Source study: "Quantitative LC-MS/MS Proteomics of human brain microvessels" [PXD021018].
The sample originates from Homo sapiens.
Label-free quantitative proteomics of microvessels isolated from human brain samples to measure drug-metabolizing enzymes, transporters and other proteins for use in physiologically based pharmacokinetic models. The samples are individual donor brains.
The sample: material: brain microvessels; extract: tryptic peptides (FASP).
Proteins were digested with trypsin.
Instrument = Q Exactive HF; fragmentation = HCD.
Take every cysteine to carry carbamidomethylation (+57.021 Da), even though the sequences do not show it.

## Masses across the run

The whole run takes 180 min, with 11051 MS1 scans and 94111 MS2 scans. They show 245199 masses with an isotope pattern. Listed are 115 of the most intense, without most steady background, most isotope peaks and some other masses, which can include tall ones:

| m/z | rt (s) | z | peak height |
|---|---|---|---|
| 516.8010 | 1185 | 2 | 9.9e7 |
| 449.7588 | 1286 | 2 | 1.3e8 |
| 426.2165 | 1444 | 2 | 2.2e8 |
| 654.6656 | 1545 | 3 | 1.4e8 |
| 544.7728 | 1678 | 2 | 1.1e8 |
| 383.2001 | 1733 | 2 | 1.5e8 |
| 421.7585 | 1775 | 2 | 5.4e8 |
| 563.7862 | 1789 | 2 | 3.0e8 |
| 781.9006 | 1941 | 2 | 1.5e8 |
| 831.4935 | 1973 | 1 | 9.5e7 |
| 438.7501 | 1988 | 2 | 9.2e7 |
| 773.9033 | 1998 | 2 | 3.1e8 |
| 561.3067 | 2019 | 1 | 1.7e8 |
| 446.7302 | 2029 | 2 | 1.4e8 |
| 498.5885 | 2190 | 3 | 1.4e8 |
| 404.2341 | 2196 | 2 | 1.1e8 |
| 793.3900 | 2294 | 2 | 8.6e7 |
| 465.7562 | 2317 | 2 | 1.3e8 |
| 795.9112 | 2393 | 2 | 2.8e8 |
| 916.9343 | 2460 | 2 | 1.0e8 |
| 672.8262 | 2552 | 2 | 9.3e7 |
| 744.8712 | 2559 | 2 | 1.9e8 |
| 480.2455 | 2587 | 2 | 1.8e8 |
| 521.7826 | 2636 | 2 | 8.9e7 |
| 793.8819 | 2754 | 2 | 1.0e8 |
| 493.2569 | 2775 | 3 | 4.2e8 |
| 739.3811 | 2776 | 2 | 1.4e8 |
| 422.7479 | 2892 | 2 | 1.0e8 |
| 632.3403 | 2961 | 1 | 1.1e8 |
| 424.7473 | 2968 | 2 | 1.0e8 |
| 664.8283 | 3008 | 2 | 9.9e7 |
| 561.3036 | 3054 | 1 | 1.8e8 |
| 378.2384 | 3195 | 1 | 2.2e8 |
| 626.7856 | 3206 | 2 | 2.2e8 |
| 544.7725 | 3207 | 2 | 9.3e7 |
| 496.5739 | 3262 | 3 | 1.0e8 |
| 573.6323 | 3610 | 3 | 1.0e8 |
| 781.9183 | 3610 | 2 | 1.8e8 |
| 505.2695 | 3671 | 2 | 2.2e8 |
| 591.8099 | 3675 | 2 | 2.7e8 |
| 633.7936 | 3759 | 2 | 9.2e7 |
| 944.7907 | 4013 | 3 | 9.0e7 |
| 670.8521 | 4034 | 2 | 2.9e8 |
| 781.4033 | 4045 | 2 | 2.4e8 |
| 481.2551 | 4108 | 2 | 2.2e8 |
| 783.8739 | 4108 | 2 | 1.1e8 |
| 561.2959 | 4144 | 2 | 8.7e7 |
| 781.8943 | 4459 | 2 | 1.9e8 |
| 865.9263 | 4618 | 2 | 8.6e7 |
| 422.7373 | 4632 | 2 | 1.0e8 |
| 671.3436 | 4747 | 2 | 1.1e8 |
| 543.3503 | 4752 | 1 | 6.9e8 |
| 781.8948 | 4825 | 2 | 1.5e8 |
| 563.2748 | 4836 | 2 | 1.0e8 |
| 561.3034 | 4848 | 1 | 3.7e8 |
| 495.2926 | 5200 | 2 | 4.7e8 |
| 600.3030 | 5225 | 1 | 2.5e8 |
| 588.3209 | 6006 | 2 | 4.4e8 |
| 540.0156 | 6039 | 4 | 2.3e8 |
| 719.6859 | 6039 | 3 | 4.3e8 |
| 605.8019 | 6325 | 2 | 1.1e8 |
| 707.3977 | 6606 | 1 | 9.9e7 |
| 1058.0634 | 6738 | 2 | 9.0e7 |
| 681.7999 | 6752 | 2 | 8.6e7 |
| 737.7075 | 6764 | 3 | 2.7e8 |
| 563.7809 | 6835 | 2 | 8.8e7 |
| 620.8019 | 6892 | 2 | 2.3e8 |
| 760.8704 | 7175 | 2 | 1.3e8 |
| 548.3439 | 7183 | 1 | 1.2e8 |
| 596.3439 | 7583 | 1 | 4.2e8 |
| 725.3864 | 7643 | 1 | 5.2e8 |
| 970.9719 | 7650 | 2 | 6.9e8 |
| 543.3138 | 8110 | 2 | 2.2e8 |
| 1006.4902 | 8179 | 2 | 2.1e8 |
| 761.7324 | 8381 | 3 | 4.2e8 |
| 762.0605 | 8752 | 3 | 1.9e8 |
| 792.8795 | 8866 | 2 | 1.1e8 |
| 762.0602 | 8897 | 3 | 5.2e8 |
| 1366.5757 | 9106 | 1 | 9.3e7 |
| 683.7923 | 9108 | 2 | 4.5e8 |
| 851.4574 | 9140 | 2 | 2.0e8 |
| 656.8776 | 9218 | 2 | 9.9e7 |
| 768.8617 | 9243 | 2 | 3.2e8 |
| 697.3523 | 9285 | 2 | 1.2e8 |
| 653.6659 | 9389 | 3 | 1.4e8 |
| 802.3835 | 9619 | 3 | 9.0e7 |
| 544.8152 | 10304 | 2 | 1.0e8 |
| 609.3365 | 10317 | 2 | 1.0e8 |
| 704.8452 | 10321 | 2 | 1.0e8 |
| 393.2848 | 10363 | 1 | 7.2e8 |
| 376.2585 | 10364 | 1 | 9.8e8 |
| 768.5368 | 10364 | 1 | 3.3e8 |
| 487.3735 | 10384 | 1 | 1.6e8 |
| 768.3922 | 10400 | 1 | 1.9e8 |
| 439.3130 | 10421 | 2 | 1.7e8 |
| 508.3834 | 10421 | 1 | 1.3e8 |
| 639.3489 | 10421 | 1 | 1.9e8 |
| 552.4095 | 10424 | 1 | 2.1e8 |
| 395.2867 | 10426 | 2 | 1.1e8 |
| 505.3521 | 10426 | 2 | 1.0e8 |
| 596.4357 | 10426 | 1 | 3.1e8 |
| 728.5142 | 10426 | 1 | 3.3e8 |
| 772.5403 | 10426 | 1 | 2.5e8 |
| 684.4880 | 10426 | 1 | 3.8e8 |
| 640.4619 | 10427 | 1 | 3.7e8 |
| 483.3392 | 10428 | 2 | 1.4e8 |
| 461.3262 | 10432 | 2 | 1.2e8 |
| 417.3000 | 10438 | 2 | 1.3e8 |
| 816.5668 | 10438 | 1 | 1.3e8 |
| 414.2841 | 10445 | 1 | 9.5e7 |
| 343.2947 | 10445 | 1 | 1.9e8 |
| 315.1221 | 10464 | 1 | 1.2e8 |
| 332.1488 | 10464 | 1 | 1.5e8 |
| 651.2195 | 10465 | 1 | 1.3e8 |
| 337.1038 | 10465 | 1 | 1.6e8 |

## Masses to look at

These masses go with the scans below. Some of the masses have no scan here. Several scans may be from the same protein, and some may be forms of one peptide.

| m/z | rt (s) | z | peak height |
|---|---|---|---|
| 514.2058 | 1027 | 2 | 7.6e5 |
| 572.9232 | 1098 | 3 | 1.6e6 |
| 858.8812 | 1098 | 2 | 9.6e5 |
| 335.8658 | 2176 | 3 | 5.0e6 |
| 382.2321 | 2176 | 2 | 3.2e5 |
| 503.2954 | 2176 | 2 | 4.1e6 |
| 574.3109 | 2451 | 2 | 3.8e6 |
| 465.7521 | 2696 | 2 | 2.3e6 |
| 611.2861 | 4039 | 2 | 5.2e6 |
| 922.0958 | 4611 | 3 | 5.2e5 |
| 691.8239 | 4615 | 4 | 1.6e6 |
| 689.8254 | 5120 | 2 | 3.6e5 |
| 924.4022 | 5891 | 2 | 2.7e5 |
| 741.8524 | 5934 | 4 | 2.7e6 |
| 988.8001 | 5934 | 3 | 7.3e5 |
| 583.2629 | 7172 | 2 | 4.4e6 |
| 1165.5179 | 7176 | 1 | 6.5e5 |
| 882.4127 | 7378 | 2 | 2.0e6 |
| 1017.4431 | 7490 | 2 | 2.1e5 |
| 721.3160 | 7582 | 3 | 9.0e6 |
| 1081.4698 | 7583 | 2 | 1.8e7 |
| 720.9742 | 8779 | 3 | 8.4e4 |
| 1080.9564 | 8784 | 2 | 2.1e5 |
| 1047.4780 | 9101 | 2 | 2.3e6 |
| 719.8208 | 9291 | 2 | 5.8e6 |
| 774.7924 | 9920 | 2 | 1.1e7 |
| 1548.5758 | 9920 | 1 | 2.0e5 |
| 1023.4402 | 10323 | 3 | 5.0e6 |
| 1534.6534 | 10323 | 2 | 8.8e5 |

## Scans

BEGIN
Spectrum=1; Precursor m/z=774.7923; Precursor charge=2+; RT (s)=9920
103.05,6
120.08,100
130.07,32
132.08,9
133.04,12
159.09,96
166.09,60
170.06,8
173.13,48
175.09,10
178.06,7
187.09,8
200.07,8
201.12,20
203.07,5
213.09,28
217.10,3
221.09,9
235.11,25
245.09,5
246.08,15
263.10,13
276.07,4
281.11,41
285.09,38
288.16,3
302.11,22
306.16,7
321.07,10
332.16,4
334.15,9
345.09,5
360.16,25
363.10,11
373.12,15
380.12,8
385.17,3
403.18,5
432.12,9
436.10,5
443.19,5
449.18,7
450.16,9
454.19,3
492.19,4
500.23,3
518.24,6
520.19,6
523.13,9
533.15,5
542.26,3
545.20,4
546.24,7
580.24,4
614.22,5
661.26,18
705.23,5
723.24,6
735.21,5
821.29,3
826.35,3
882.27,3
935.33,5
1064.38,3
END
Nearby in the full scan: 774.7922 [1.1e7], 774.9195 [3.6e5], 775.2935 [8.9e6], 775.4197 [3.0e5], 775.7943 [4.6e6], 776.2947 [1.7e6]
Interpreted peaks:
| m/z | ion |
|---|---|
| 166.09 | y1 +F |
| 281.11 | y2 +D |
| 826.35 | y6 |
| 201.12 | b2 +TV |
| 288.16 | b3 +S |
| 403.18 | b4 +D |
| 723.24 | b6 +CC |
| 935.33 | b8 +PD |
| 263.10 | y2-H2O |
| 449.18 | y3-H2O |
| 385.17 | b4-H2O |
| 545.20 | b5-H2O |
| 705.23 | b6-H2O |
| 1064.38 | b9-H2O |
| 173.13 | a2 |
| 203.07 | internal-SD |
| 213.09 | internal-PD |
| 276.07 | internal-DC |
| 302.11 | internal-WD |
| 306.16 | internal-FW-CO |
| 321.07 | internal-CC |
| 334.15 | internal-FW |
| 345.09 | internal-SDC-H2O |
| 360.16 | internal-PDF |
| 363.10 | internal-SDC |
| 373.12 | internal-CPD |
| 436.10 | internal-DCC |
| 520.19 | internal-CPDF |
| 523.13 | internal-SDCC |
| 533.15 | internal-DCCP |
| 546.24 | internal-PDFW |
| 661.26 | internal-PDFWD |
| 120.08 | imm(F) |
| 133.04 | imm(C(cam)) |
| 159.09 | imm(W) |
Top hit: TVSDCCPDFWDF
How sure: 99%

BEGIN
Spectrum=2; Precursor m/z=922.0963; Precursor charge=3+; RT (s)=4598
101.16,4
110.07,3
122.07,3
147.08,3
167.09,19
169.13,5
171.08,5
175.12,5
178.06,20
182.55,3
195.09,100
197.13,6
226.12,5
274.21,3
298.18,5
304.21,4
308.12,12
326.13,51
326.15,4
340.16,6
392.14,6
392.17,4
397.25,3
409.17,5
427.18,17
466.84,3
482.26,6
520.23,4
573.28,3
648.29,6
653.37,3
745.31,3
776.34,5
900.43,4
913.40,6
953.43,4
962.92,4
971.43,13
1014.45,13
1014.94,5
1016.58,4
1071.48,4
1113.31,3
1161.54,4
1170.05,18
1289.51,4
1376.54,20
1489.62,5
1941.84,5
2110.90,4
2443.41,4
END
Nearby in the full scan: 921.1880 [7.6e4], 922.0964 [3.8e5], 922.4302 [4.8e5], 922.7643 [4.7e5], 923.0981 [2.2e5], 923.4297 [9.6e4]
Interpreted peaks:
| m/z | ion |
|---|---|
| 175.12 | y1 +R |
| 392.17 | y3 +GC |
| 520.23 | y4 +Q |
| 648.29 | y5 +Q |
| 776.34 | y6 +Q |
| 913.40 | y7 +H |
| 1014.45 | y8 +T |
| 1289.51 | y10 +CD |
| 1376.54 | y11 +S |
| 1489.62 | y12 +L |
| 745.31 | y12++ |
| 1941.84 | y16 |
| 971.43 | y16++ |
| 1014.94 | y17++ +S |
| 1071.48 | y18++ +L |
| 195.09 | b2 +GH |
| 326.13 | b3 +M |
| 427.18 | b4 +T |
| 962.92 | y16-NH3++ |
| 308.12 | b3-H2O |
| 409.17 | b4-H2O |
| 167.09 | a2 |
| 169.13 | internal-PV-CO |
| 197.13 | internal-PV |
| 226.12 | internal-PQ |
| 298.18 | internal-TPV |
| 340.16 | internal-PQN |
| 397.25 | internal-PVLS |
| 110.07 | imm(H) |
Top hit: GHMTPVLSPQNLLSCDTHQQQGCR
How sure: 99%

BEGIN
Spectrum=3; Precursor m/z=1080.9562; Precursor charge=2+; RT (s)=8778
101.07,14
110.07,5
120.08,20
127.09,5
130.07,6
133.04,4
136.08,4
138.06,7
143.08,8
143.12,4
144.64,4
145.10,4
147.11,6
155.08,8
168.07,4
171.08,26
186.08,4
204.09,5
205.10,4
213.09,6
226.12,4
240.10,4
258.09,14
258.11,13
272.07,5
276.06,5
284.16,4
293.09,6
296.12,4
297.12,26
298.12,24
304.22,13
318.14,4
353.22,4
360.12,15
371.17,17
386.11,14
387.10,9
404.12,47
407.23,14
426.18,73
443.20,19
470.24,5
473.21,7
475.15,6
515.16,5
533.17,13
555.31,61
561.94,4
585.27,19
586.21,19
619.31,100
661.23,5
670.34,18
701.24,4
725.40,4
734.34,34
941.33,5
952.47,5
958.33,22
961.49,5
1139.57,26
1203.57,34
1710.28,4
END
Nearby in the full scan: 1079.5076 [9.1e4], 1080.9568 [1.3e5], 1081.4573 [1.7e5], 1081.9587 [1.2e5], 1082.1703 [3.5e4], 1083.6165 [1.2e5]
Interpreted peaks:
| m/z | ion |
|---|---|
| 147.11 | y1 +K |
| 407.23 | y3 +M[+15.9949]I |
| 619.31 | y5 +PD |
| 734.34 | y6 +D |
| 1203.57 | y10 |
| 298.12 | b2 +[-17.0265]-QW |
| 426.18 | b3 +Q |
| 586.21 | b4 +C |
| 701.24 | b5 +D |
| 958.33 | b7 +QE |
| 555.31 | y5-CH4SO |
| 670.34 | y6-CH4SO |
| 1139.57 | y10-CH4SO |
| 360.12 | internal-PDM[+15.9949] |
| 371.17 | internal-PCL |
| 404.12 | internal-QCD |
| 470.24 | internal-PCLV |
| 473.21 | internal-PDM[+15.9949]I |
| 475.15 | internal-DPDM[+15.9949] |
| 533.17 | internal-CDQE |
| 585.27 | internal-PCLVD |
| 101.07 | imm(Q) |
| 133.04 | imm(C(cam)) |
Top hit: [-17.0265]-QWQCDQEPCLVDPDM[+15.9949]IK
How sure: 99%

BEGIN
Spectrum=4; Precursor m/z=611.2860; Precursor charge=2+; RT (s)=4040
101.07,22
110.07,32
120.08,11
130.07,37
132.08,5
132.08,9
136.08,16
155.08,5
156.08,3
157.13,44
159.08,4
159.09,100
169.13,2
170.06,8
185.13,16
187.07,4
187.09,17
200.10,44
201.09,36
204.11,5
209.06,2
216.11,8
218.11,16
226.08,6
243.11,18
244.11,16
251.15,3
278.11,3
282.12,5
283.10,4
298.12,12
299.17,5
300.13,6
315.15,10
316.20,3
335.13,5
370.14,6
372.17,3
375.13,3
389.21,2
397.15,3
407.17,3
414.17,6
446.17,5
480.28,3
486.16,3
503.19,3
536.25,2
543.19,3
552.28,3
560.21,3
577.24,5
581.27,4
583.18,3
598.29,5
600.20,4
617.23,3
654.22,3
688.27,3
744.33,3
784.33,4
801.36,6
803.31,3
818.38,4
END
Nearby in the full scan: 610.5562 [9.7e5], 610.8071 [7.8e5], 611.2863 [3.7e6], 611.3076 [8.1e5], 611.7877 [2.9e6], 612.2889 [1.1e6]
Interpreted peaks:
| m/z | ion |
|---|---|
| 218.11 | y2 +QA |
| 185.13 | b2 +AI |
| 299.17 | b3 +N |
| 598.29 | b6 +QGN |
| 818.38 | b8 +YG |
| 200.10 | y2-H2O |
| 201.09 | y2-NH3 |
| 581.27 | b6-NH3 |
| 744.33 | b7-NH3 |
| 801.36 | b8-NH3 |
| 157.13 | a2 |
| 300.13 | internal-NQG |
| 335.13 | internal-GNY |
| 372.17 | internal-GWQ |
| 407.17 | internal-YGW |
| 414.17 | internal-NQGN |
| 101.07 | imm(Q) |
| 136.08 | imm(Y) |
| 159.09 | imm(W) |
Top hit: AINQGNYGWQA
How sure: 99%

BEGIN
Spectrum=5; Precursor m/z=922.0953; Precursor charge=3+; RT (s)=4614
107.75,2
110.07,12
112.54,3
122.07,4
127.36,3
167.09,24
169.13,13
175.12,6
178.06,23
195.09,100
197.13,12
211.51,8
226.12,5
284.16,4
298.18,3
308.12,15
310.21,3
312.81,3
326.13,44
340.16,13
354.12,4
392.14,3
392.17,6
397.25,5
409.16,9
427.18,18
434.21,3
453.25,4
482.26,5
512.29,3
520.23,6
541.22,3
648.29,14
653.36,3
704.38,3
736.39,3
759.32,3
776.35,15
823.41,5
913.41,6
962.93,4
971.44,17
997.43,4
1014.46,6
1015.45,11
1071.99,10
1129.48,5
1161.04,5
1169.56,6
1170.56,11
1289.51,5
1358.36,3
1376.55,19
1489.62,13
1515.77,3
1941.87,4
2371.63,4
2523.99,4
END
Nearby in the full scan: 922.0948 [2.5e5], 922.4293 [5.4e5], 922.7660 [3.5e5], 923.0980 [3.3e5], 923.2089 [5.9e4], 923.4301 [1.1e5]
Same precursor as scan 2 and at about the same time. Shared peaks include scan 2's y6, y7, y8, y10, y11, y12, y16 and y16++.
Interpreted peaks:
| m/z | ion |
|---|---|
| 175.12 | y1 +R |
| 392.17 | y3 +GC |
| 520.23 | y4 +Q |
| 648.29 | y5 +Q |
| 776.35 | y6 +Q |
| 913.41 | y7 +H |
| 1014.46 | y8 +T |
| 1129.48 | y9 +D |
| 1289.51 | y10 +C |
| 1376.55 | y11 +S |
| 1489.62 | y12 +L |
| 1941.87 | y16 |
| 971.44 | y16++ |
| 1169.56 | y20++ |
| 195.09 | b2 +GH |
| 326.13 | b3 +M |
| 427.18 | b4 +T |
| 736.39 | b7 +PVL |
| 823.41 | b8 +S |
| 759.32 | y6-NH3 |
| 997.43 | y8-NH3 |
| 962.93 | y16-NH3++ |
| 1161.04 | y20-NH3++ |
| 308.12 | b3-H2O |
| 409.16 | b4-H2O |
| 167.09 | a2 |
| 169.13 | internal-PV-CO |
| 197.13 | internal-PV |
| 226.12 | internal-PQ |
| 298.18 | internal-TPV |
| 310.21 | internal-PVL |
| 340.16 | internal-PQN |
| 397.25 | internal-PVLS |
| 453.25 | internal-PQNL |
| 653.36 | internal-PQNLLS |
| 110.07 | imm(H) |
Top hit: GHMTPVLSPQNLLSCDTHQQQGCR
How sure: 99%

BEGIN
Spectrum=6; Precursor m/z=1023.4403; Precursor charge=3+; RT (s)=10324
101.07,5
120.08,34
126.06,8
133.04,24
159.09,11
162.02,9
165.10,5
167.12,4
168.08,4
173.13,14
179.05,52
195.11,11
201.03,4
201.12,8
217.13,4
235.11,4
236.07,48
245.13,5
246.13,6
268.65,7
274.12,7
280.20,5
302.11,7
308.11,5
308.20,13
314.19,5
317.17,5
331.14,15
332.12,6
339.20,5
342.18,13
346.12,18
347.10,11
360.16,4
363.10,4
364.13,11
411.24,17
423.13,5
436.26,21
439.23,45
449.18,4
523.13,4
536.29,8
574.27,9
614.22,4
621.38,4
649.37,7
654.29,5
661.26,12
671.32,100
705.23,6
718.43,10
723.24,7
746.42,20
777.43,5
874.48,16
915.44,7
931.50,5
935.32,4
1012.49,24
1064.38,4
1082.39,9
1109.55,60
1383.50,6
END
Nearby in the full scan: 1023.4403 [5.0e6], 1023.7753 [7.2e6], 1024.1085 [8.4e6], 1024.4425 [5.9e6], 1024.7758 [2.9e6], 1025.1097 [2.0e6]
Relative to scan 1, the neutral mass is about 1519.73 Da heavier. Shared peaks include that scan's b2, b6 and b8.
Interpreted peaks:
| m/z | ion |
|---|---|
| 179.05 | y1 +C |
| 236.07 | y2 +G |
| 364.13 | y3 +Q |
| 574.27 | y5 +PI |
| 671.32 | y6 +P |
| 915.44 | y8 +PF |
| 1012.49 | y9 +P |
| 1109.55 | y10 +P |
| 201.12 | b2 +TV |
| 723.24 | b6 |
| 935.32 | b8 +PD |
| 1082.39 | b9 +F |
| 1383.50 | b11 +WD |
| 346.12 | y3-H2O |
| 347.10 | y3-NH3 |
| 654.29 | y6-NH3 |
| 705.23 | b6-H2O |
| 1064.38 | b9-H2O |
| 173.13 | a2 |
| 167.12 | internal-PP-CO |
| 195.11 | internal-PP |
| 217.13 | internal-PF-CO |
| 245.13 | internal-PF |
| 246.13 | internal-CL-CO |
| 274.12 | internal-CL |
| 302.11 | internal-WD |
| 308.11 | internal-FC |
| 308.20 | internal-PPI |
| 331.14 | internal-CLG |
| 339.20 | internal-PIQ |
| 342.18 | internal-PPF |
| 360.16 | internal-PDF |
| 363.10 | internal-SDC |
| 423.13 | internal-DFC |
| 436.26 | internal-PPIQ |
| 439.23 | internal-PPPF |
| 449.18 | internal-DFW |
| 523.13 | internal-SDCC |
| 536.29 | internal-PPPFP |
| 649.37 | internal-PPFPPI |
| 661.26 | internal-PDFWD |
| 101.07 | imm(Q) |
| 120.08 | imm(F) |
| 133.04 | imm(C(cam)) |
| 159.09 | imm(W) |
Top hit: TVSDCCPDFWDFCLGVPPPFPPIQGC
How sure: 99%

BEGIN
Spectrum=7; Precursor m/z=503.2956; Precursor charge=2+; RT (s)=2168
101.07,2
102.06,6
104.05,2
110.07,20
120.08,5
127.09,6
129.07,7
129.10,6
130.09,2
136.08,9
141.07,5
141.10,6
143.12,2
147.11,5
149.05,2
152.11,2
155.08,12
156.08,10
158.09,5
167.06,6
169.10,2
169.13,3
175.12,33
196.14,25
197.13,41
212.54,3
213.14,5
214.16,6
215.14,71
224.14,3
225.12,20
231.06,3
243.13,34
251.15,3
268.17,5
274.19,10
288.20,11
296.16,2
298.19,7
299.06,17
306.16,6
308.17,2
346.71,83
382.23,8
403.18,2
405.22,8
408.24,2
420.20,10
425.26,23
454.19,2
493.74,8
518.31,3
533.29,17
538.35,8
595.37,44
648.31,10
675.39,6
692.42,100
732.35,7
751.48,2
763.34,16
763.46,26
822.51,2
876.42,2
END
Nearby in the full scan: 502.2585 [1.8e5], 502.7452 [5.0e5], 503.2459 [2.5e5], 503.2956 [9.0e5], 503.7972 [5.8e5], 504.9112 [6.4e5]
Interpreted peaks:
| m/z | ion |
|---|---|
| 175.12 | y1 +R |
| 288.20 | y2 +L |
| 425.26 | y3 +H |
| 538.35 | y4 +L |
| 595.37 | y5 +G |
| 298.19 | y5++ |
| 692.42 | y6 +P |
| 346.71 | y6++ |
| 763.46 | y7 +A |
| 382.23 | y7++ |
| 243.13 | b2 +EL |
| 158.09 | y1-NH3 |
| 408.24 | y3-NH3 |
| 675.39 | y6-NH3 |
| 225.12 | b2-H2O |
| 296.16 | b3-H2O |
| 102.06 | a1 |
| 215.14 | a2 |
| 127.09 | internal-PG-CO |
| 141.10 | internal-AP-CO |
| 155.08 | internal-PG |
| 169.10 | internal-AP |
| 251.15 | internal-LH |
| 268.17 | internal-PGL |
| 308.17 | internal-GLH |
| 405.22 | internal-PGLH |
| 518.31 | internal-PGLHL |
| 110.07 | imm(H) |
Top hit: ELAPGLHLR
How sure: 99%

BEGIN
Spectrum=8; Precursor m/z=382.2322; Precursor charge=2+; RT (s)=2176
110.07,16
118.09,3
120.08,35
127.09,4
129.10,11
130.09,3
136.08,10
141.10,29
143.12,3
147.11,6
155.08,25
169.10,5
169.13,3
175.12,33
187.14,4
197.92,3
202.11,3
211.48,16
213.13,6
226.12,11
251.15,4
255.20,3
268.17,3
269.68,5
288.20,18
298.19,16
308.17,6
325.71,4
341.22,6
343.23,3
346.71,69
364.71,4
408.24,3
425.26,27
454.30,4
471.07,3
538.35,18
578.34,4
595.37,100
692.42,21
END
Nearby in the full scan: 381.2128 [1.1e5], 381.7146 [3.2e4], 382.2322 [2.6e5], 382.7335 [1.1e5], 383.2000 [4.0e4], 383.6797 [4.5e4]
Against scan 7, this peptide measures about 242.13 Da lighter. The two peak together, so the shorter may have broken off the longer in the ion source. Shared peaks include that scan's y1, y2, y3, y4, y5, y5++, y6 and y6++.
Interpreted peaks:
| m/z | ion |
|---|---|
| 175.12 | y1 +R |
| 288.20 | y2 +L |
| 425.26 | y3 +H |
| 538.35 | y4 +L |
| 269.68 | y4++ |
| 595.37 | y5 +G |
| 298.19 | y5++ |
| 692.42 | y6 +P |
| 346.71 | y6++ |
| 169.10 | b2 +AP |
| 226.12 | b3 +G |
| 408.24 | y3-NH3 |
| 578.34 | y5-NH3 |
| 141.10 | a2 |
| 127.09 | internal-PG-CO |
| 155.08 | internal-PG |
| 251.15 | internal-LH |
| 268.17 | internal-PGL |
| 308.17 | internal-GLH |
| 110.07 | imm(H) |
Top hit: APGLHLR
How sure: 99%

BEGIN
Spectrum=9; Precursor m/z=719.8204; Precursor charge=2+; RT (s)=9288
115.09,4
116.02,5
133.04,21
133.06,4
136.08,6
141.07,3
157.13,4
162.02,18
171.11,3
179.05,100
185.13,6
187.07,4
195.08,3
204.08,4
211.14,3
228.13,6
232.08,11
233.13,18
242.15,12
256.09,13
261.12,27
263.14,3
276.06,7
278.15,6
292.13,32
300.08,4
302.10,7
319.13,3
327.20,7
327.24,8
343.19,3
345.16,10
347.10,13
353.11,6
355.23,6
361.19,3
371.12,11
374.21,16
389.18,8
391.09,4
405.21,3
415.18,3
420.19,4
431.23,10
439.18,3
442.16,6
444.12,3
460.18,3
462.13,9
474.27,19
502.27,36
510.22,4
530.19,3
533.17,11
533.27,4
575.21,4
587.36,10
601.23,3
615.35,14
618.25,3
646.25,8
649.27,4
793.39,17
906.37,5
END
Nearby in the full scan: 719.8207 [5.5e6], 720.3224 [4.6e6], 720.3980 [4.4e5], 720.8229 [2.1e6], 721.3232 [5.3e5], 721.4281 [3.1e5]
Interpreted peaks:
| m/z | ion |
|---|---|
| 179.05 | y1 +C |
| 292.13 | y2 +I |
| 420.19 | y4 +GA |
| 533.27 | y5 +L |
| 793.39 | y7 +PY |
| 187.07 | b2 +AD |
| 302.10 | b3 +D |
| 462.13 | b4 +C |
| 533.17 | b5 +A |
| 646.25 | b6 +L |
| 906.37 | b8 +PY |
| 345.16 | y3-H2O |
| 444.12 | b4-H2O |
| 618.25 | a6 |
| 242.15 | internal-LGA |
| 347.10 | internal-DCA |
| 355.23 | internal-LGAI |
| 374.21 | internal-LPY |
| 391.09 | internal-DDC |
| 405.21 | internal-YLGA |
| 431.23 | internal-PYLG |
| 460.18 | internal-DCAL |
| 502.27 | internal-PYLGA |
| 615.35 | internal-PYLGAI |
| 133.04 | imm(C(cam)) |
| 136.08 | imm(Y) |
Top hit: ADDCALPYLGAIC
How sure: 99%

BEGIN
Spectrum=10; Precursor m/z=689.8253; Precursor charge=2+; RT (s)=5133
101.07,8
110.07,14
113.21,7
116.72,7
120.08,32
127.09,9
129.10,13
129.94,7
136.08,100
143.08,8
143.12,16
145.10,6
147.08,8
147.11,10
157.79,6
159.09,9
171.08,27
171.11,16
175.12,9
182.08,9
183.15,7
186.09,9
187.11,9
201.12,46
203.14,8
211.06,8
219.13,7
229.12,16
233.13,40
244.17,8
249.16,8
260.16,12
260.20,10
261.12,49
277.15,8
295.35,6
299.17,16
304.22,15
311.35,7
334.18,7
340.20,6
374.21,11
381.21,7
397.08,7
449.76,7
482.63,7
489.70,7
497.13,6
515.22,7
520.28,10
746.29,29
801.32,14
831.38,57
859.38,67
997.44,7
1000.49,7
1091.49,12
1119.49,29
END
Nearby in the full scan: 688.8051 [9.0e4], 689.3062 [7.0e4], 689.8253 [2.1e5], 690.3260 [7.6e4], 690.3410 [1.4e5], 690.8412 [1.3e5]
Interpreted peaks:
| m/z | ion |
|---|---|
| 147.08 | y2 +GA |
| 260.16 | y3 +L |
| 520.28 | y5 +PY |
| 515.22 | b5 |
| 746.29 | b7 +CA |
| 859.38 | b8 +L |
| 1119.49 | b10 +PY |
| 831.38 | a8 |
| 1091.49 | a10 |
| 334.18 | internal-YLG |
| 374.21 | internal-LPY |
| 136.08 | imm(Y) |
Top hit: GRADDCALPYLGA
How sure: 80%

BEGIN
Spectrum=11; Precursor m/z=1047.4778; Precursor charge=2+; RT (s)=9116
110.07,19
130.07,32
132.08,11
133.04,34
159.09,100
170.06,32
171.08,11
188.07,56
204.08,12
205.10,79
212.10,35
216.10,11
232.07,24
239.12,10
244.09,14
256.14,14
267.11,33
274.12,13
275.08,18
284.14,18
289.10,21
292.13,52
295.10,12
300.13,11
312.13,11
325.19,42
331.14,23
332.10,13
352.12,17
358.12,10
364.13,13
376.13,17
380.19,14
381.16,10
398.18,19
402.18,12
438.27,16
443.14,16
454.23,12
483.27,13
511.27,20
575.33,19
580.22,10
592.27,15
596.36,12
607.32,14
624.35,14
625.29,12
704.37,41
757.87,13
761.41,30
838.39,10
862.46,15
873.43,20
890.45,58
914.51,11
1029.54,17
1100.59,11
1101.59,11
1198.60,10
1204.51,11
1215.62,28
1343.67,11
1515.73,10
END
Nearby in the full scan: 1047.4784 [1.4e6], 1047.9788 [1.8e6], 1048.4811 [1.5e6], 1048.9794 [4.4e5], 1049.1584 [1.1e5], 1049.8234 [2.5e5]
Interpreted peaks:
| m/z | ion |
|---|---|
| 205.10 | y1 +W |
| 292.13 | y2 +S |
| 580.22 | y5 +CAG |
| 1204.51 | y11 |
| 284.14 | b2 +WP |
| 398.18 | b3 +N |
| 511.27 | b4 +L |
| 624.35 | b5 +I |
| 761.41 | b6 +H |
| 890.45 | b7 +E |
| 1100.59 | b9 +PL |
| 1215.62 | b10 +D |
| 1343.67 | b11 +Q |
| 757.87 | b13++ +GN |
| 274.12 | y2-H2O |
| 331.14 | y3-H2O |
| 402.18 | y4-H2O |
| 381.16 | b3-NH3 |
| 607.32 | b5-NH3 |
| 873.43 | b7-NH3 |
| 1198.60 | b10-NH3 |
| 256.14 | a2 |
| 483.27 | a4 |
| 596.36 | a5 |
| 862.46 | a7 |
| 204.08 | internal-CA-CO |
| 212.10 | internal-PN |
| 216.10 | internal-AGS |
| 232.07 | internal-CA |
| 244.09 | internal-DQ |
| 267.11 | internal-HE |
| 275.08 | internal-NC |
| 289.10 | internal-CAG |
| 300.13 | internal-QGN |
| 325.19 | internal-PNL |
| 332.10 | internal-GNC |
| 376.13 | internal-CAGS |
| 380.19 | internal-IHE |
| 438.27 | internal-PNLI |
| 454.23 | internal-PLDQ |
| 575.33 | internal-PNLIH |
| 625.29 | internal-PLDQGN |
| 704.37 | internal-PNLIHE |
| 110.07 | imm(H) |
| 133.04 | imm(C(cam)) |
| 159.09 | imm(W) |
| 1101.59 | b9 M+1 |
Top hit: WPNLIHEPLDQGNCAGSW
How sure: 99%

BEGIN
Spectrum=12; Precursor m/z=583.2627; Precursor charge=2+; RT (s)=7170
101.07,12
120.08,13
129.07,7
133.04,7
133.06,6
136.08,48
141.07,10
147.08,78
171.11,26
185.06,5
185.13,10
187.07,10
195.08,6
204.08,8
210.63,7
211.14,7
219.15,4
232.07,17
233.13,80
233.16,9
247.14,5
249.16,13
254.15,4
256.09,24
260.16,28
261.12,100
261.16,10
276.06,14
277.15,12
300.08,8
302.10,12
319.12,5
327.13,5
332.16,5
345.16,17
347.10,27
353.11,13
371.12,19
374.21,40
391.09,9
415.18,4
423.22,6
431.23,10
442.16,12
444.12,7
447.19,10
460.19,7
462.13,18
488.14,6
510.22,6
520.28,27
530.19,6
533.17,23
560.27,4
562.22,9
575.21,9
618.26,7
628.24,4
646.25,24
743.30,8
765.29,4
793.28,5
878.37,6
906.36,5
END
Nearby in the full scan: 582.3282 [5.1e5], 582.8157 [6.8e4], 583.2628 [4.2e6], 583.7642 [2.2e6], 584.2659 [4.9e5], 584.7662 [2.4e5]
Compared with scan 9, this peptide measures about 273.12 Da lighter. Recurring here: scan 9's b2, b3, b4, b5, b6 and b8. Shifted by that mass: scan 9's y4 to 147.08 (y2 here), y5 to 260.16 (y3 here), y7 to 520.28 (y5 here).
Interpreted peaks:
| m/z | ion |
|---|---|
| 147.08 | y2 +GA |
| 260.16 | y3 +L |
| 423.22 | y4 +Y |
| 520.28 | y5 +P |
| 187.07 | b2 +AD |
| 302.10 | b3 +D |
| 462.13 | b4 +C |
| 533.17 | b5 +A |
| 646.25 | b6 +L |
| 743.30 | b7 +P |
| 906.36 | b8 +Y |
| 129.07 | y2-H2O |
| 444.12 | b4-H2O |
| 628.24 | b6-H2O |
| 618.26 | a6 |
| 878.37 | a8 |
| 345.16 | internal-CAL |
| 347.10 | internal-DCA |
| 374.21 | internal-LPY |
| 391.09 | internal-DDC |
| 431.23 | internal-PYLG |
| 460.19 | internal-DCAL |
| 133.04 | imm(C(cam)) |
| 136.08 | imm(Y) |
Top hit: ADDCALPYLGA
How sure: 99%

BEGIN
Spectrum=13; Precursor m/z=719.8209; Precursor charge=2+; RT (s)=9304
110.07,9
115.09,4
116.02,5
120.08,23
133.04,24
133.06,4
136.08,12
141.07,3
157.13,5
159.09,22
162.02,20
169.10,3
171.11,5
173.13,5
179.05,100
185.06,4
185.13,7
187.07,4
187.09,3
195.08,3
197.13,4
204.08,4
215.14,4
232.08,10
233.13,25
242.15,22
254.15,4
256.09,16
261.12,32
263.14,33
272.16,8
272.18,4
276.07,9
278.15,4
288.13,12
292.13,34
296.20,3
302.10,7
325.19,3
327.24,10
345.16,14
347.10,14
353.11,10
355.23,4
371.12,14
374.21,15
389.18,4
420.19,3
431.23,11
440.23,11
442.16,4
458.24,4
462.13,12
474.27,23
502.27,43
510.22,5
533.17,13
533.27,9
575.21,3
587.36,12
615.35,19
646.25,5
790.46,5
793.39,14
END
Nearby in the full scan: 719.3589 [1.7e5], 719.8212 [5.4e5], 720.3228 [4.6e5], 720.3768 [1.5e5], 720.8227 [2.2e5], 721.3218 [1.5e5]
The same precursor as scan 9 and at about the same time. Shared peaks include that scan's b4, b5, b6, y1, y2, y4, y5 and y7.
Interpreted peaks:
| m/z | ion |
|---|---|
| 179.05 | y1 +C |
| 292.13 | y2 +I |
| 420.19 | y4 +GA |
| 533.27 | y5 +L |
| 793.39 | y7 +PY |
| 187.07 | b2 +AD |
| 302.10 | b3 +D |
| 462.13 | b4 +C |
| 533.17 | b5 +A |
| 646.25 | b6 +L |
| 345.16 | y3-H2O |
| 242.15 | internal-LGA |
| 347.10 | internal-DCA |
| 355.23 | internal-LGAI |
| 374.21 | internal-LPY |
| 431.23 | internal-PYLG |
| 502.27 | internal-PYLGA |
| 615.35 | internal-PYLGAI |
| 133.04 | imm(C(cam)) |
| 136.08 | imm(Y) |
Top hit: ADDCALPYLGAIC
How sure: 99%

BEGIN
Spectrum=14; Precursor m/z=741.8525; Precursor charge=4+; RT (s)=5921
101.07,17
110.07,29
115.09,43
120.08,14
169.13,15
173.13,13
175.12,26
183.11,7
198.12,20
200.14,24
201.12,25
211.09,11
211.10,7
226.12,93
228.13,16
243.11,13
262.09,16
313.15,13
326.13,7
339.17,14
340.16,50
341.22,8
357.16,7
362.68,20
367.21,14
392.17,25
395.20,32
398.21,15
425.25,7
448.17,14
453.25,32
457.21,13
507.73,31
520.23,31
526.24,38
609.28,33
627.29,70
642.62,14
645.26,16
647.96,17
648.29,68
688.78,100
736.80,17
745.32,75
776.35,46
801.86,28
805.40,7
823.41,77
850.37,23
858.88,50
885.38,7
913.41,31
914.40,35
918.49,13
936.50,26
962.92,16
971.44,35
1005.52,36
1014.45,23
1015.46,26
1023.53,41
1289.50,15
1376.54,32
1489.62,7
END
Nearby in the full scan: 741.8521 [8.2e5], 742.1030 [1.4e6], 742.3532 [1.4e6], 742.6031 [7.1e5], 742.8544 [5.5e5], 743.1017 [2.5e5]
Compared with scan 2, this peptide measures about 200.11 Da heavier. Shared peaks include scan 2's y6, y7, y8, y10, y11, y12, y12++ and y16++. Shifted by that mass: that scan's b2 to 395.20 (b4 here), b3 to 526.24 (b5 here), b4 to 627.29 (b6 here).
Interpreted peaks:
| m/z | ion |
|---|---|
| 175.12 | y1 +R |
| 392.17 | y3 +GC |
| 520.23 | y4 +Q |
| 648.29 | y5 +Q |
| 776.35 | y6 +Q |
| 913.41 | y7 +H |
| 457.21 | y7++ |
| 1014.45 | y8 +T |
| 507.73 | y8++ |
| 1289.50 | y10 +CD |
| 645.26 | y10++ |
| 1376.54 | y11 +S |
| 688.78 | y11++ |
| 1489.62 | y12 +L |
| 745.32 | y12++ |
| 801.86 | y13++ +L |
| 858.88 | y14++ +N |
| 971.44 | y16++ +PQ |
| 647.96 | y16+++ |
| 201.12 | b2 +SL |
| 395.20 | b4 +GH |
| 526.24 | b5 +M |
| 627.29 | b6 +T |
| 362.68 | b7++ +P |
| 823.41 | b8 +V |
| 936.50 | b9 +L |
| 1023.53 | b10 +S |
| 736.80 | y12-NH3++ |
| 850.37 | y14-NH3++ |
| 914.40 | y15-NH3++ |
| 962.92 | y16-NH3++ |
| 183.11 | b2-H2O |
| 609.28 | b6-H2O |
| 805.40 | b8-H2O |
| 918.49 | b9-H2O |
| 1005.52 | b10-H2O |
| 173.13 | a2 |
| 367.21 | a4 |
| 198.12 | internal-PQ-CO |
| 200.14 | internal-NL-CO |
| 226.12 | internal-PQ |
| 228.13 | internal-NL |
| 243.11 | internal-QN |
| 313.15 | internal-SPQ |
| 326.13 | internal-GHM |
| 340.16 | internal-PQN |
| 341.22 | internal-NLL |
| 453.25 | internal-PQNL |
| 101.07 | imm(Q) |
| 110.07 | imm(H) |
| 1015.46 | y8 M+1 |
Top hit: SLGHMTPVLSPQNLLSCDTHQQQGCR
How sure: 99%

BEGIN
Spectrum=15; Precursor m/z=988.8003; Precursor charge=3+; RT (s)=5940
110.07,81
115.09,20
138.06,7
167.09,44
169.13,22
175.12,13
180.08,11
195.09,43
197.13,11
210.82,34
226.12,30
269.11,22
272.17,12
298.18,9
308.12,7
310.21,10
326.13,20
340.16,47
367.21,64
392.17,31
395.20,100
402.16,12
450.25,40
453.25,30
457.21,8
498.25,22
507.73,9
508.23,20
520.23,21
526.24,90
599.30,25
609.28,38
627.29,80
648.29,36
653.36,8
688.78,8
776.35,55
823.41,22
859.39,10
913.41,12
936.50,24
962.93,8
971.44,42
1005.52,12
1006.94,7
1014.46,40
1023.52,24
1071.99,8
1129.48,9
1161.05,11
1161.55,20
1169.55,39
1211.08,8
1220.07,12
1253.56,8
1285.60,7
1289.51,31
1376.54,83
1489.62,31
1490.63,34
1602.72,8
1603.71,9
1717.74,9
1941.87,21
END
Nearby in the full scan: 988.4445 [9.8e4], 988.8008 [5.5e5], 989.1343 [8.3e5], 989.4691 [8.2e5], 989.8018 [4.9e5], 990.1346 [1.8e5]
The same neutral mass as scan 14, at another charge and at about the same time. Recurring here: scan 14's y7++, y8, y8++, y10, y11, y11++, y12 and y16++.
Interpreted peaks:
| m/z | ion |
|---|---|
| 175.12 | y1 +R |
| 392.17 | y3 +GC |
| 520.23 | y4 +Q |
| 648.29 | y5 +Q |
| 776.35 | y6 +Q |
| 913.41 | y7 +H |
| 457.21 | y7++ |
| 1014.46 | y8 +T |
| 507.73 | y8++ |
| 1129.48 | y9 +D |
| 1289.51 | y10 +C |
| 1376.54 | y11 +S |
| 688.78 | y11++ |
| 1489.62 | y12 +L |
| 1602.72 | y13 +L |
| 1941.87 | y16 +PQN |
| 971.44 | y16++ |
| 1169.55 | y20++ |
| 1220.07 | y21++ +T |
| 1285.60 | y22++ +M |
| 395.20 | b4 |
| 526.24 | b5 +M |
| 627.29 | b6 +T |
| 823.41 | b8 +PV |
| 936.50 | b9 +L |
| 1023.52 | b10 +S |
| 962.93 | y16-NH3++ |
| 1161.05 | y20-NH3++ |
| 1211.08 | y21-H2O++ |
| 508.23 | b5-H2O |
| 609.28 | b6-H2O |
| 1005.52 | b10-H2O |
| 367.21 | a4 |
| 498.25 | a5 |
| 599.30 | a6 |
| 167.09 | internal-GH-CO |
| 169.13 | internal-PV-CO |
| 195.09 | internal-GH |
| 197.13 | internal-PV |
| 226.12 | internal-PQ |
| 269.11 | internal-HM |
| 298.18 | internal-TPV |
| 310.21 | internal-PVL |
| 326.13 | internal-GHM |
| 340.16 | internal-PQN |
| 453.25 | internal-PQNL |
| 653.36 | internal-PQNLLS |
| 110.07 | imm(H) |
| 1161.55 | y20-NH3++ M+1 |
| 1490.63 | y12 M+1 |
| 1603.71 | y13 M+1 |
Top hit: SLGHMTPVLSPQNLLSCDTHQQQGCR
How sure: 99%

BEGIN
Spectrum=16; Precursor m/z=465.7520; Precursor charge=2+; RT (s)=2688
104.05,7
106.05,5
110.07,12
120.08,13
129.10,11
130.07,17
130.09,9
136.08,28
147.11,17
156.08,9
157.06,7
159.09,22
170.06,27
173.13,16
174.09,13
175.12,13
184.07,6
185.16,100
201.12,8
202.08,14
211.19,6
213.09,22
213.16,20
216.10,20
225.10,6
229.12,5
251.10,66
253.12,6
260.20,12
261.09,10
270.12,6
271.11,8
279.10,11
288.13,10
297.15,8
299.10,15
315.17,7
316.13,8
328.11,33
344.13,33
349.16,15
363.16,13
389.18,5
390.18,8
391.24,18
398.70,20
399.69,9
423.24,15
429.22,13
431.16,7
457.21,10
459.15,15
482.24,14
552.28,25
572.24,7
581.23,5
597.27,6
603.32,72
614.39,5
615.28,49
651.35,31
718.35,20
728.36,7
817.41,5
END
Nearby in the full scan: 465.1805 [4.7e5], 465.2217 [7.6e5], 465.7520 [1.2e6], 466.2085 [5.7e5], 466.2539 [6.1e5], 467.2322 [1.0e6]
Interpreted peaks:
| m/z | ion |
|---|---|
| 147.11 | y1 +K |
| 260.20 | y2 +I |
| 391.24 | y3 +M |
| 603.32 | y5 +PD |
| 718.35 | y6 +D |
| 817.41 | y7 +V |
| 213.16 | b2 +LV |
| 129.10 | y1-H2O |
| 130.09 | y1-NH3 |
| 185.16 | a2 |
| 328.11 | internal-DPD |
| 344.13 | internal-PDM |
| 457.21 | internal-PDMI |
| 459.15 | internal-DPDM |
| 104.05 | imm(M) |
Top hit: LVDPDMIK
How sure: 99%

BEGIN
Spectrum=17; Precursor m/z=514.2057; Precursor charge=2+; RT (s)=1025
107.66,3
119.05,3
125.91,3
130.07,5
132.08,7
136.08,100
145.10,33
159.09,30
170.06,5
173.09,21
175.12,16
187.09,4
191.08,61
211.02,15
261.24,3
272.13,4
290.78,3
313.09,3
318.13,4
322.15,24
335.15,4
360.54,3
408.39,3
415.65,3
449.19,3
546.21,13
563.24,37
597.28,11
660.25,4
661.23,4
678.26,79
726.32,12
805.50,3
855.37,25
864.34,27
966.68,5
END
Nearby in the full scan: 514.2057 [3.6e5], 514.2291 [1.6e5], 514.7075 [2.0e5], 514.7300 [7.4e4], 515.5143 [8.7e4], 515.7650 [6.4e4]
Interpreted peaks:
| m/z | ion |
|---|---|
| 175.12 | y1 +R |
| 449.19 | y3 +CN |
| 563.24 | y4 +N |
| 678.26 | y5 +D |
| 864.34 | y6 +W |
| 272.13 | y2-NH3 |
| 546.21 | y4-NH3 |
| 660.25 | y5-H2O |
| 661.23 | y5-NH3 |
| 322.15 | a2 |
| 136.08 | imm(Y) |
| 159.09 | imm(W) |
Top hit: YWDNCNR
How sure: 99%

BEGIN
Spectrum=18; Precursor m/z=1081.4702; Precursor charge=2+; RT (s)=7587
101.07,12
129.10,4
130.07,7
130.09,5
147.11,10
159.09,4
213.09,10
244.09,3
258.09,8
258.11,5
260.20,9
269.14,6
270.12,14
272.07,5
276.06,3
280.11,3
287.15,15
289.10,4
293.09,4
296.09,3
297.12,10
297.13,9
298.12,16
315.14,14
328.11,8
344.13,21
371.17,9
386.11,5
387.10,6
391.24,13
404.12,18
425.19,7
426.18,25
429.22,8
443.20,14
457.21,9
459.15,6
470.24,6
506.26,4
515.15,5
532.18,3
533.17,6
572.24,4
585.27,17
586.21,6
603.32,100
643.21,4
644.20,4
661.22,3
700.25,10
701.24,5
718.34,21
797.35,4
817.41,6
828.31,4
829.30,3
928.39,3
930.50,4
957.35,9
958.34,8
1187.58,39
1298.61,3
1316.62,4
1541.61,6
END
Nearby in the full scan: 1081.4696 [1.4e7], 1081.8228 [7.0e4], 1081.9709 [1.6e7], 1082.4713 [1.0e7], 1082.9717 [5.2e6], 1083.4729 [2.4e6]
Relative to scan 16, this peptide measures about 1231.44 Da heavier. The peaks in common include scan 16's y1, y2, y3, y5, y6 and y7.
Interpreted peaks:
| m/z | ion |
|---|---|
| 147.11 | y1 +K |
| 260.20 | y2 +I |
| 391.24 | y3 +M |
| 506.26 | y4 +D |
| 603.32 | y5 +P |
| 718.34 | y6 +D |
| 817.41 | y7 +V |
| 930.50 | y8 +L |
| 1187.58 | y10 +PC |
| 1316.62 | y11 +E |
| 315.14 | b2 +QW |
| 443.20 | b3 +Q |
| 129.10 | y1-H2O |
| 130.09 | y1-NH3 |
| 1298.61 | y11-H2O |
| 297.13 | b2-H2O |
| 298.12 | b2-NH3 |
| 425.19 | b3-H2O |
| 426.18 | b3-NH3 |
| 586.21 | b4-NH3 |
| 700.25 | b5-H2O |
| 701.24 | b5-NH3 |
| 828.31 | b6-H2O |
| 829.30 | b6-NH3 |
| 957.35 | b7-H2O |
| 958.34 | b7-NH3 |
| 1541.61 | b12-H2O |
| 101.07 | a1 |
| 287.15 | a2 |
| 213.09 | internal-DP |
| 244.09 | internal-DQ |
| 258.09 | internal-PC |
| 258.11 | internal-QE |
| 276.06 | internal-CD |
| 289.10 | internal-QC |
| 328.11 | internal-DPD |
| 344.13 | internal-PDM |
| 371.17 | internal-PCL |
| 404.12 | internal-QCD |
| 457.21 | internal-PDMI |
| 459.15 | internal-DPDM |
| 470.24 | internal-PCLV |
| 532.18 | internal-QCDQ |
| 533.17 | internal-CDQE |
| 585.27 | internal-PCLVD |
| 159.09 | imm(W) |
Top hit: QWQCDQEPCLVDPDMIK
How sure: 99%

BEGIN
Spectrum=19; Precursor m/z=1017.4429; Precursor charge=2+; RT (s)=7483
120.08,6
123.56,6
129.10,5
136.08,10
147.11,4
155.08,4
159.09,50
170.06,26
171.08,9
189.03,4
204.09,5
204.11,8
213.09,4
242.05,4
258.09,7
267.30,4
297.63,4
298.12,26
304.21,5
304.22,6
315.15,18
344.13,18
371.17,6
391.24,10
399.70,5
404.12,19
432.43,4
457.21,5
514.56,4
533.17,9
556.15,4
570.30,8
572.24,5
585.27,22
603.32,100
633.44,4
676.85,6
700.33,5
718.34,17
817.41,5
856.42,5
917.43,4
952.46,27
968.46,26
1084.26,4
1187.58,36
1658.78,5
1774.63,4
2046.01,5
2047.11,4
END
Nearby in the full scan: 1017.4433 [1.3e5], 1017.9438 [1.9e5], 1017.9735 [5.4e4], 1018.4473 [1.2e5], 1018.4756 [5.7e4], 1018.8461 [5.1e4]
Relative to scan 18, this peptide measures about 128.05 Da lighter. The peaks in common include that scan's y1, y3, y5, y6, y7 and y10. Shifted by that mass: that scan's b3 to 315.15 (b2 here).
Interpreted peaks:
| m/z | ion |
|---|---|
| 147.11 | y1 +K |
| 391.24 | y3 +MI |
| 603.32 | y5 +PD |
| 718.34 | y6 +D |
| 817.41 | y7 +V |
| 1187.58 | y10 +PCL |
| 315.15 | b2 +WQ |
| 129.10 | y1-H2O |
| 700.33 | y6-H2O |
| 298.12 | b2-NH3 |
| 213.09 | internal-DP |
| 258.09 | internal-PC |
| 344.13 | internal-PDM |
| 371.17 | internal-PCL |
| 404.12 | internal-QCD |
| 457.21 | internal-PDMI |
| 533.17 | internal-CDQE |
| 585.27 | internal-PCLVD |
| 159.09 | imm(W) |
Top hit: WQCDQEPCLVDPDMIK
How sure: 90%

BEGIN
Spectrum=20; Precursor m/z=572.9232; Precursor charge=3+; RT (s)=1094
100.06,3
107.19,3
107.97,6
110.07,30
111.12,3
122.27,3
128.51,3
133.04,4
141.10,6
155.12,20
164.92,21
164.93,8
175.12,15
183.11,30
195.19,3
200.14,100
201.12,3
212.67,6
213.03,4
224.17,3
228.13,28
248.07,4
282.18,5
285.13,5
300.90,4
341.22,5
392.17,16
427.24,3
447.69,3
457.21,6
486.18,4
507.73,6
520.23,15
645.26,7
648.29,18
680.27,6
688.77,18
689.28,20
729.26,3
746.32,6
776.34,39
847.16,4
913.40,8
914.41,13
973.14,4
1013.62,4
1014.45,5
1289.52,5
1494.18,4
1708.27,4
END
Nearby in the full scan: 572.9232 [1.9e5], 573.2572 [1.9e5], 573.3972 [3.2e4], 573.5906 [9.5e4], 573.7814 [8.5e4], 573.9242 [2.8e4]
Compared with scan 5, this peptide measures about 1047.52 Da lighter. The peaks in common include that scan's y1, y3, y4, y5, y6, y7, y8 and y10.
Interpreted peaks:
| m/z | ion |
|---|---|
| 175.12 | y1 +R |
| 392.17 | y3 +GC |
| 520.23 | y4 +Q |
| 648.29 | y5 +Q |
| 776.34 | y6 +Q |
| 913.40 | y7 +H |
| 457.21 | y7++ |
| 1014.45 | y8 +T |
| 507.73 | y8++ |
| 1289.52 | y10 +CD |
| 645.26 | y10++ |
| 688.77 | y11++ +S |
| 228.13 | b2 +NL |
| 341.22 | b3 +L |
| 680.27 | y11-NH3++ |
| 200.14 | a2 |
| 183.11 | internal-LS-H2O |
| 201.12 | internal-LS |
| 248.07 | internal-SC |
| 110.07 | imm(H) |
| 133.04 | imm(C(cam)) |
| 689.28 | y11++ M+1 |
Top hit: NLLSCDTHQQQGCR
How sure: 99%

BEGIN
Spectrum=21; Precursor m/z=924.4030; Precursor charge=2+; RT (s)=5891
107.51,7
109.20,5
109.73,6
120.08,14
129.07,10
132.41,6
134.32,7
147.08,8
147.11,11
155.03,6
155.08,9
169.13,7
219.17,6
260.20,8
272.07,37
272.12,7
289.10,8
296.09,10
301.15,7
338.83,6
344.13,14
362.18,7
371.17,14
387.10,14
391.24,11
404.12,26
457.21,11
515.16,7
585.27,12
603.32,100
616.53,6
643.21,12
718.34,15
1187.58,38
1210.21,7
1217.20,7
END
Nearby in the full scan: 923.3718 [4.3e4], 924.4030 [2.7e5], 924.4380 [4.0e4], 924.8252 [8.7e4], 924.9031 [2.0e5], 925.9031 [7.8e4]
Against scan 19, this peptide measures about 186.08 Da lighter. Shared peaks include that scan's y1, y3, y5, y6 and y10.
Interpreted peaks:
| m/z | ion |
|---|---|
| 147.11 | y1 +K |
| 260.20 | y2 +I |
| 391.24 | y3 +M |
| 603.32 | y5 +PD |
| 718.34 | y6 +D |
| 1187.58 | y10 |
| 289.10 | b2 +QC |
| 404.12 | b3 +D |
| 272.07 | b2-NH3 |
| 387.10 | b3-NH3 |
| 515.16 | b4-NH3 |
| 643.21 | b5-H2O |
| 344.13 | internal-PDM |
| 371.17 | internal-PCL |
| 457.21 | internal-PDMI |
| 585.27 | internal-PCLVD |
Top hit: QCDQEPCLVDPDMIK
How sure: 99%

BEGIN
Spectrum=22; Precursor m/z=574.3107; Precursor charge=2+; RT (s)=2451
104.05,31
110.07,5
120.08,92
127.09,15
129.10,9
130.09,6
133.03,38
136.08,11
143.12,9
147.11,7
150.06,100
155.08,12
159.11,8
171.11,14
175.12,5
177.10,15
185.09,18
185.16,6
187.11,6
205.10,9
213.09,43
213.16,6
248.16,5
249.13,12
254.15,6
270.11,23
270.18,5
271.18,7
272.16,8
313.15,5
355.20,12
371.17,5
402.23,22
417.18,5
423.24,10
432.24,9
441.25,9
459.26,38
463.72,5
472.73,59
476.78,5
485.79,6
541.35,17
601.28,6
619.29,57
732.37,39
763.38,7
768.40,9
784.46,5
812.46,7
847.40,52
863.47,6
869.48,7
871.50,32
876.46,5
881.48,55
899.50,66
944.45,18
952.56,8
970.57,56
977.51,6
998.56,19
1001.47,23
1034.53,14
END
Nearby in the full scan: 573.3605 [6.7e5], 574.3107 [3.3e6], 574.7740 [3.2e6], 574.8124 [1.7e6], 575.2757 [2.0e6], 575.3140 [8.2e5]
Interpreted peaks:
| m/z | ion |
|---|---|
| 150.06 | y1 +M |
| 249.13 | y2 +V |
| 763.38 | y7 |
| 876.46 | y8 +I |
| 977.51 | y9 +T |
| 1034.53 | y10 +G |
| 171.11 | b2 +LG |
| 272.16 | b3 +T |
| 541.35 | b5 +IR |
| 812.46 | b8 +PSS |
| 899.50 | b9 +S |
| 998.56 | b10 +V |
| 254.15 | b3-H2O |
| 881.48 | b9-H2O |
| 441.25 | b9-H2O++ |
| 143.12 | a2 |
| 784.46 | a8 |
| 871.50 | a9 |
| 970.57 | a10 |
| 104.05 | imm(M) |
Top hit: LGTIRPSSSVM
How sure: 99%

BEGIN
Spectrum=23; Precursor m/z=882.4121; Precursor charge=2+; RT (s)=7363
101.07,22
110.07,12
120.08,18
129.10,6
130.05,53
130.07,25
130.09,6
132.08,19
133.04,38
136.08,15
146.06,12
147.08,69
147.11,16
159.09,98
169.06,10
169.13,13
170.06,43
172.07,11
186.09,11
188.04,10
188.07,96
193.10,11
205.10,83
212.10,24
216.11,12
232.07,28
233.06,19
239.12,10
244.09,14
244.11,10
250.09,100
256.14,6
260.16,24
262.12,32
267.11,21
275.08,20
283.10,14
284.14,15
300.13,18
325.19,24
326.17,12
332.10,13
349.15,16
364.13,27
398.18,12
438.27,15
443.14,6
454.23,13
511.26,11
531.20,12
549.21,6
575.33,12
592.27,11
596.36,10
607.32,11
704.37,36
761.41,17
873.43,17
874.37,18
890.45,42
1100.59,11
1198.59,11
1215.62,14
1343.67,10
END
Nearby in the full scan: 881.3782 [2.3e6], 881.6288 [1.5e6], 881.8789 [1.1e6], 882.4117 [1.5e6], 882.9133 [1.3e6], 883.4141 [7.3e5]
Compared with scan 11, this peptide measures about 330.13 Da lighter. The peaks in common include scan 11's b2, b3, b4, b6, b7, b9, b10 and b11. Moved by the same mass: that scan's y5 to 250.09 (y2 here), y11 to 874.37 (y8 here).
Interpreted peaks:
| m/z | ion |
|---|---|
| 250.09 | y2 +CA |
| 364.13 | y3 +N |
| 549.21 | y5 +QG |
| 874.37 | y8 +PLD |
| 284.14 | b2 +WP |
| 398.18 | b3 +N |
| 511.26 | b4 +L |
| 761.41 | b6 +IH |
| 890.45 | b7 +E |
| 1100.59 | b9 +PL |
| 1215.62 | b10 +D |
| 1343.67 | b11 +Q |
| 232.07 | y2-H2O |
| 607.32 | b5-NH3 |
| 873.43 | b7-NH3 |
| 1198.59 | b10-NH3 |
| 256.14 | a2 |
| 300.13 | internal-QGN |
| 325.19 | internal-PNL |
| 326.17 | internal-PLD |
| 332.10 | internal-GNC |
| 438.27 | internal-PNLI |
| 454.23 | internal-PLDQ |
| 575.33 | internal-PNLIH |
| 704.37 | internal-PNLIHE |
| 101.07 | imm(Q) |
| 110.07 | imm(H) |
| 133.04 | imm(C(cam)) |
| 159.09 | imm(W) |
Top hit: WPNLIHEPLDQGNCA
How sure: 99%

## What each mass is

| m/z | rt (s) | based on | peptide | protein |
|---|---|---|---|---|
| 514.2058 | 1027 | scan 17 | YWDNCNR | TINAGL1 |
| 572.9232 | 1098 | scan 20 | NLLSCDTHQQQGCR | TINAGL1 |
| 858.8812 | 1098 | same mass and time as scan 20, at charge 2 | NLLSCDTHQQQGCR | TINAGL1 |
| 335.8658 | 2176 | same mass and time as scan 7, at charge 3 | ELAPGLHLR | TINAGL1 |
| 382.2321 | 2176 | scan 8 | APGLHLR | TINAGL1 |
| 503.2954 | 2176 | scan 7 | ELAPGLHLR | TINAGL1 |
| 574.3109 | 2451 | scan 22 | LGTIRPSSSVM | TINAGL1 |
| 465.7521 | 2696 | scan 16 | LVDPDMIK | TINAGL1 |
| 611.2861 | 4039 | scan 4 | AINQGNYGWQA | TINAGL1 |
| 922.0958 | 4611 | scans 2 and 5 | GHMTPVLSPQNLLSCDTHQQQGCR | TINAGL1 |
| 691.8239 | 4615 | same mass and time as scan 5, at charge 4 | GHMTPVLSPQNLLSCDTHQQQGCR | TINAGL1 |
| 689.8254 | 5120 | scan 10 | GRADDCALPYLGA (uncertain) | TINAGL1, if the peptide is right |
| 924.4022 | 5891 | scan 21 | QCDQEPCLVDPDMIK | TINAGL1 |
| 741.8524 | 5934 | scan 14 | SLGHMTPVLSPQNLLSCDTHQQQGCR | TINAGL1 |
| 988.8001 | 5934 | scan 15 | SLGHMTPVLSPQNLLSCDTHQQQGCR | TINAGL1 |
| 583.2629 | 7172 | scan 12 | ADDCALPYLGA | TINAGL1 |
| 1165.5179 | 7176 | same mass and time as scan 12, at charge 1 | ADDCALPYLGA | TINAGL1 |
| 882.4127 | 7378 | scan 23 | WPNLIHEPLDQGNCA | TINAGL1 |
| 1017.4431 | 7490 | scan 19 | WQCDQEPCLVDPDMIK | TINAGL1 |
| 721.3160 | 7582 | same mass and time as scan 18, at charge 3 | QWQCDQEPCLVDPDMIK | TINAGL1 |
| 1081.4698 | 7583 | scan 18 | QWQCDQEPCLVDPDMIK | TINAGL1 |
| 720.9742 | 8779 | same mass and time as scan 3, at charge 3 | [-17.0265]-QWQCDQEPCLVDPDM[+15.9949]IK | TINAGL1 |
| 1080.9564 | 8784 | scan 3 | [-17.0265]-QWQCDQEPCLVDPDM[+15.9949]IK | TINAGL1 |
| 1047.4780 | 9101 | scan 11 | WPNLIHEPLDQGNCAGSW | TINAGL1 |
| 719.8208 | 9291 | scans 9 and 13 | ADDCALPYLGAIC | TINAGL1 |
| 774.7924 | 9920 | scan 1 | TVSDCCPDFWDF | TINAGL1 |
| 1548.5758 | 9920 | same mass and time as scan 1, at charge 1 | TVSDCCPDFWDF | TINAGL1 |
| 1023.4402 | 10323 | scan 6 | TVSDCCPDFWDFCLGVPPPFPPIQGC | TINAGL1 |
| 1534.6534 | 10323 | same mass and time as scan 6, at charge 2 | TVSDCCPDFWDFCLGVPPPFPPIQGC | TINAGL1 |

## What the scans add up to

- Scans 1, 2, 3, 4, 5, 6, 7, 8, 9, 11, 12, 13, 14, 15, 16, 17, 18, 19, 20, 21, 22 and 23: 18 peptides of Tubulointerstitial nephritis antigen-like (TINAGL1, Q9GZM7). These scans cover residues 30-38, 59-71, 80-105, 118-124, 132-159, 178-188, 213-230 and 246-271 of its 467 residues. Scan 10 may belong here too.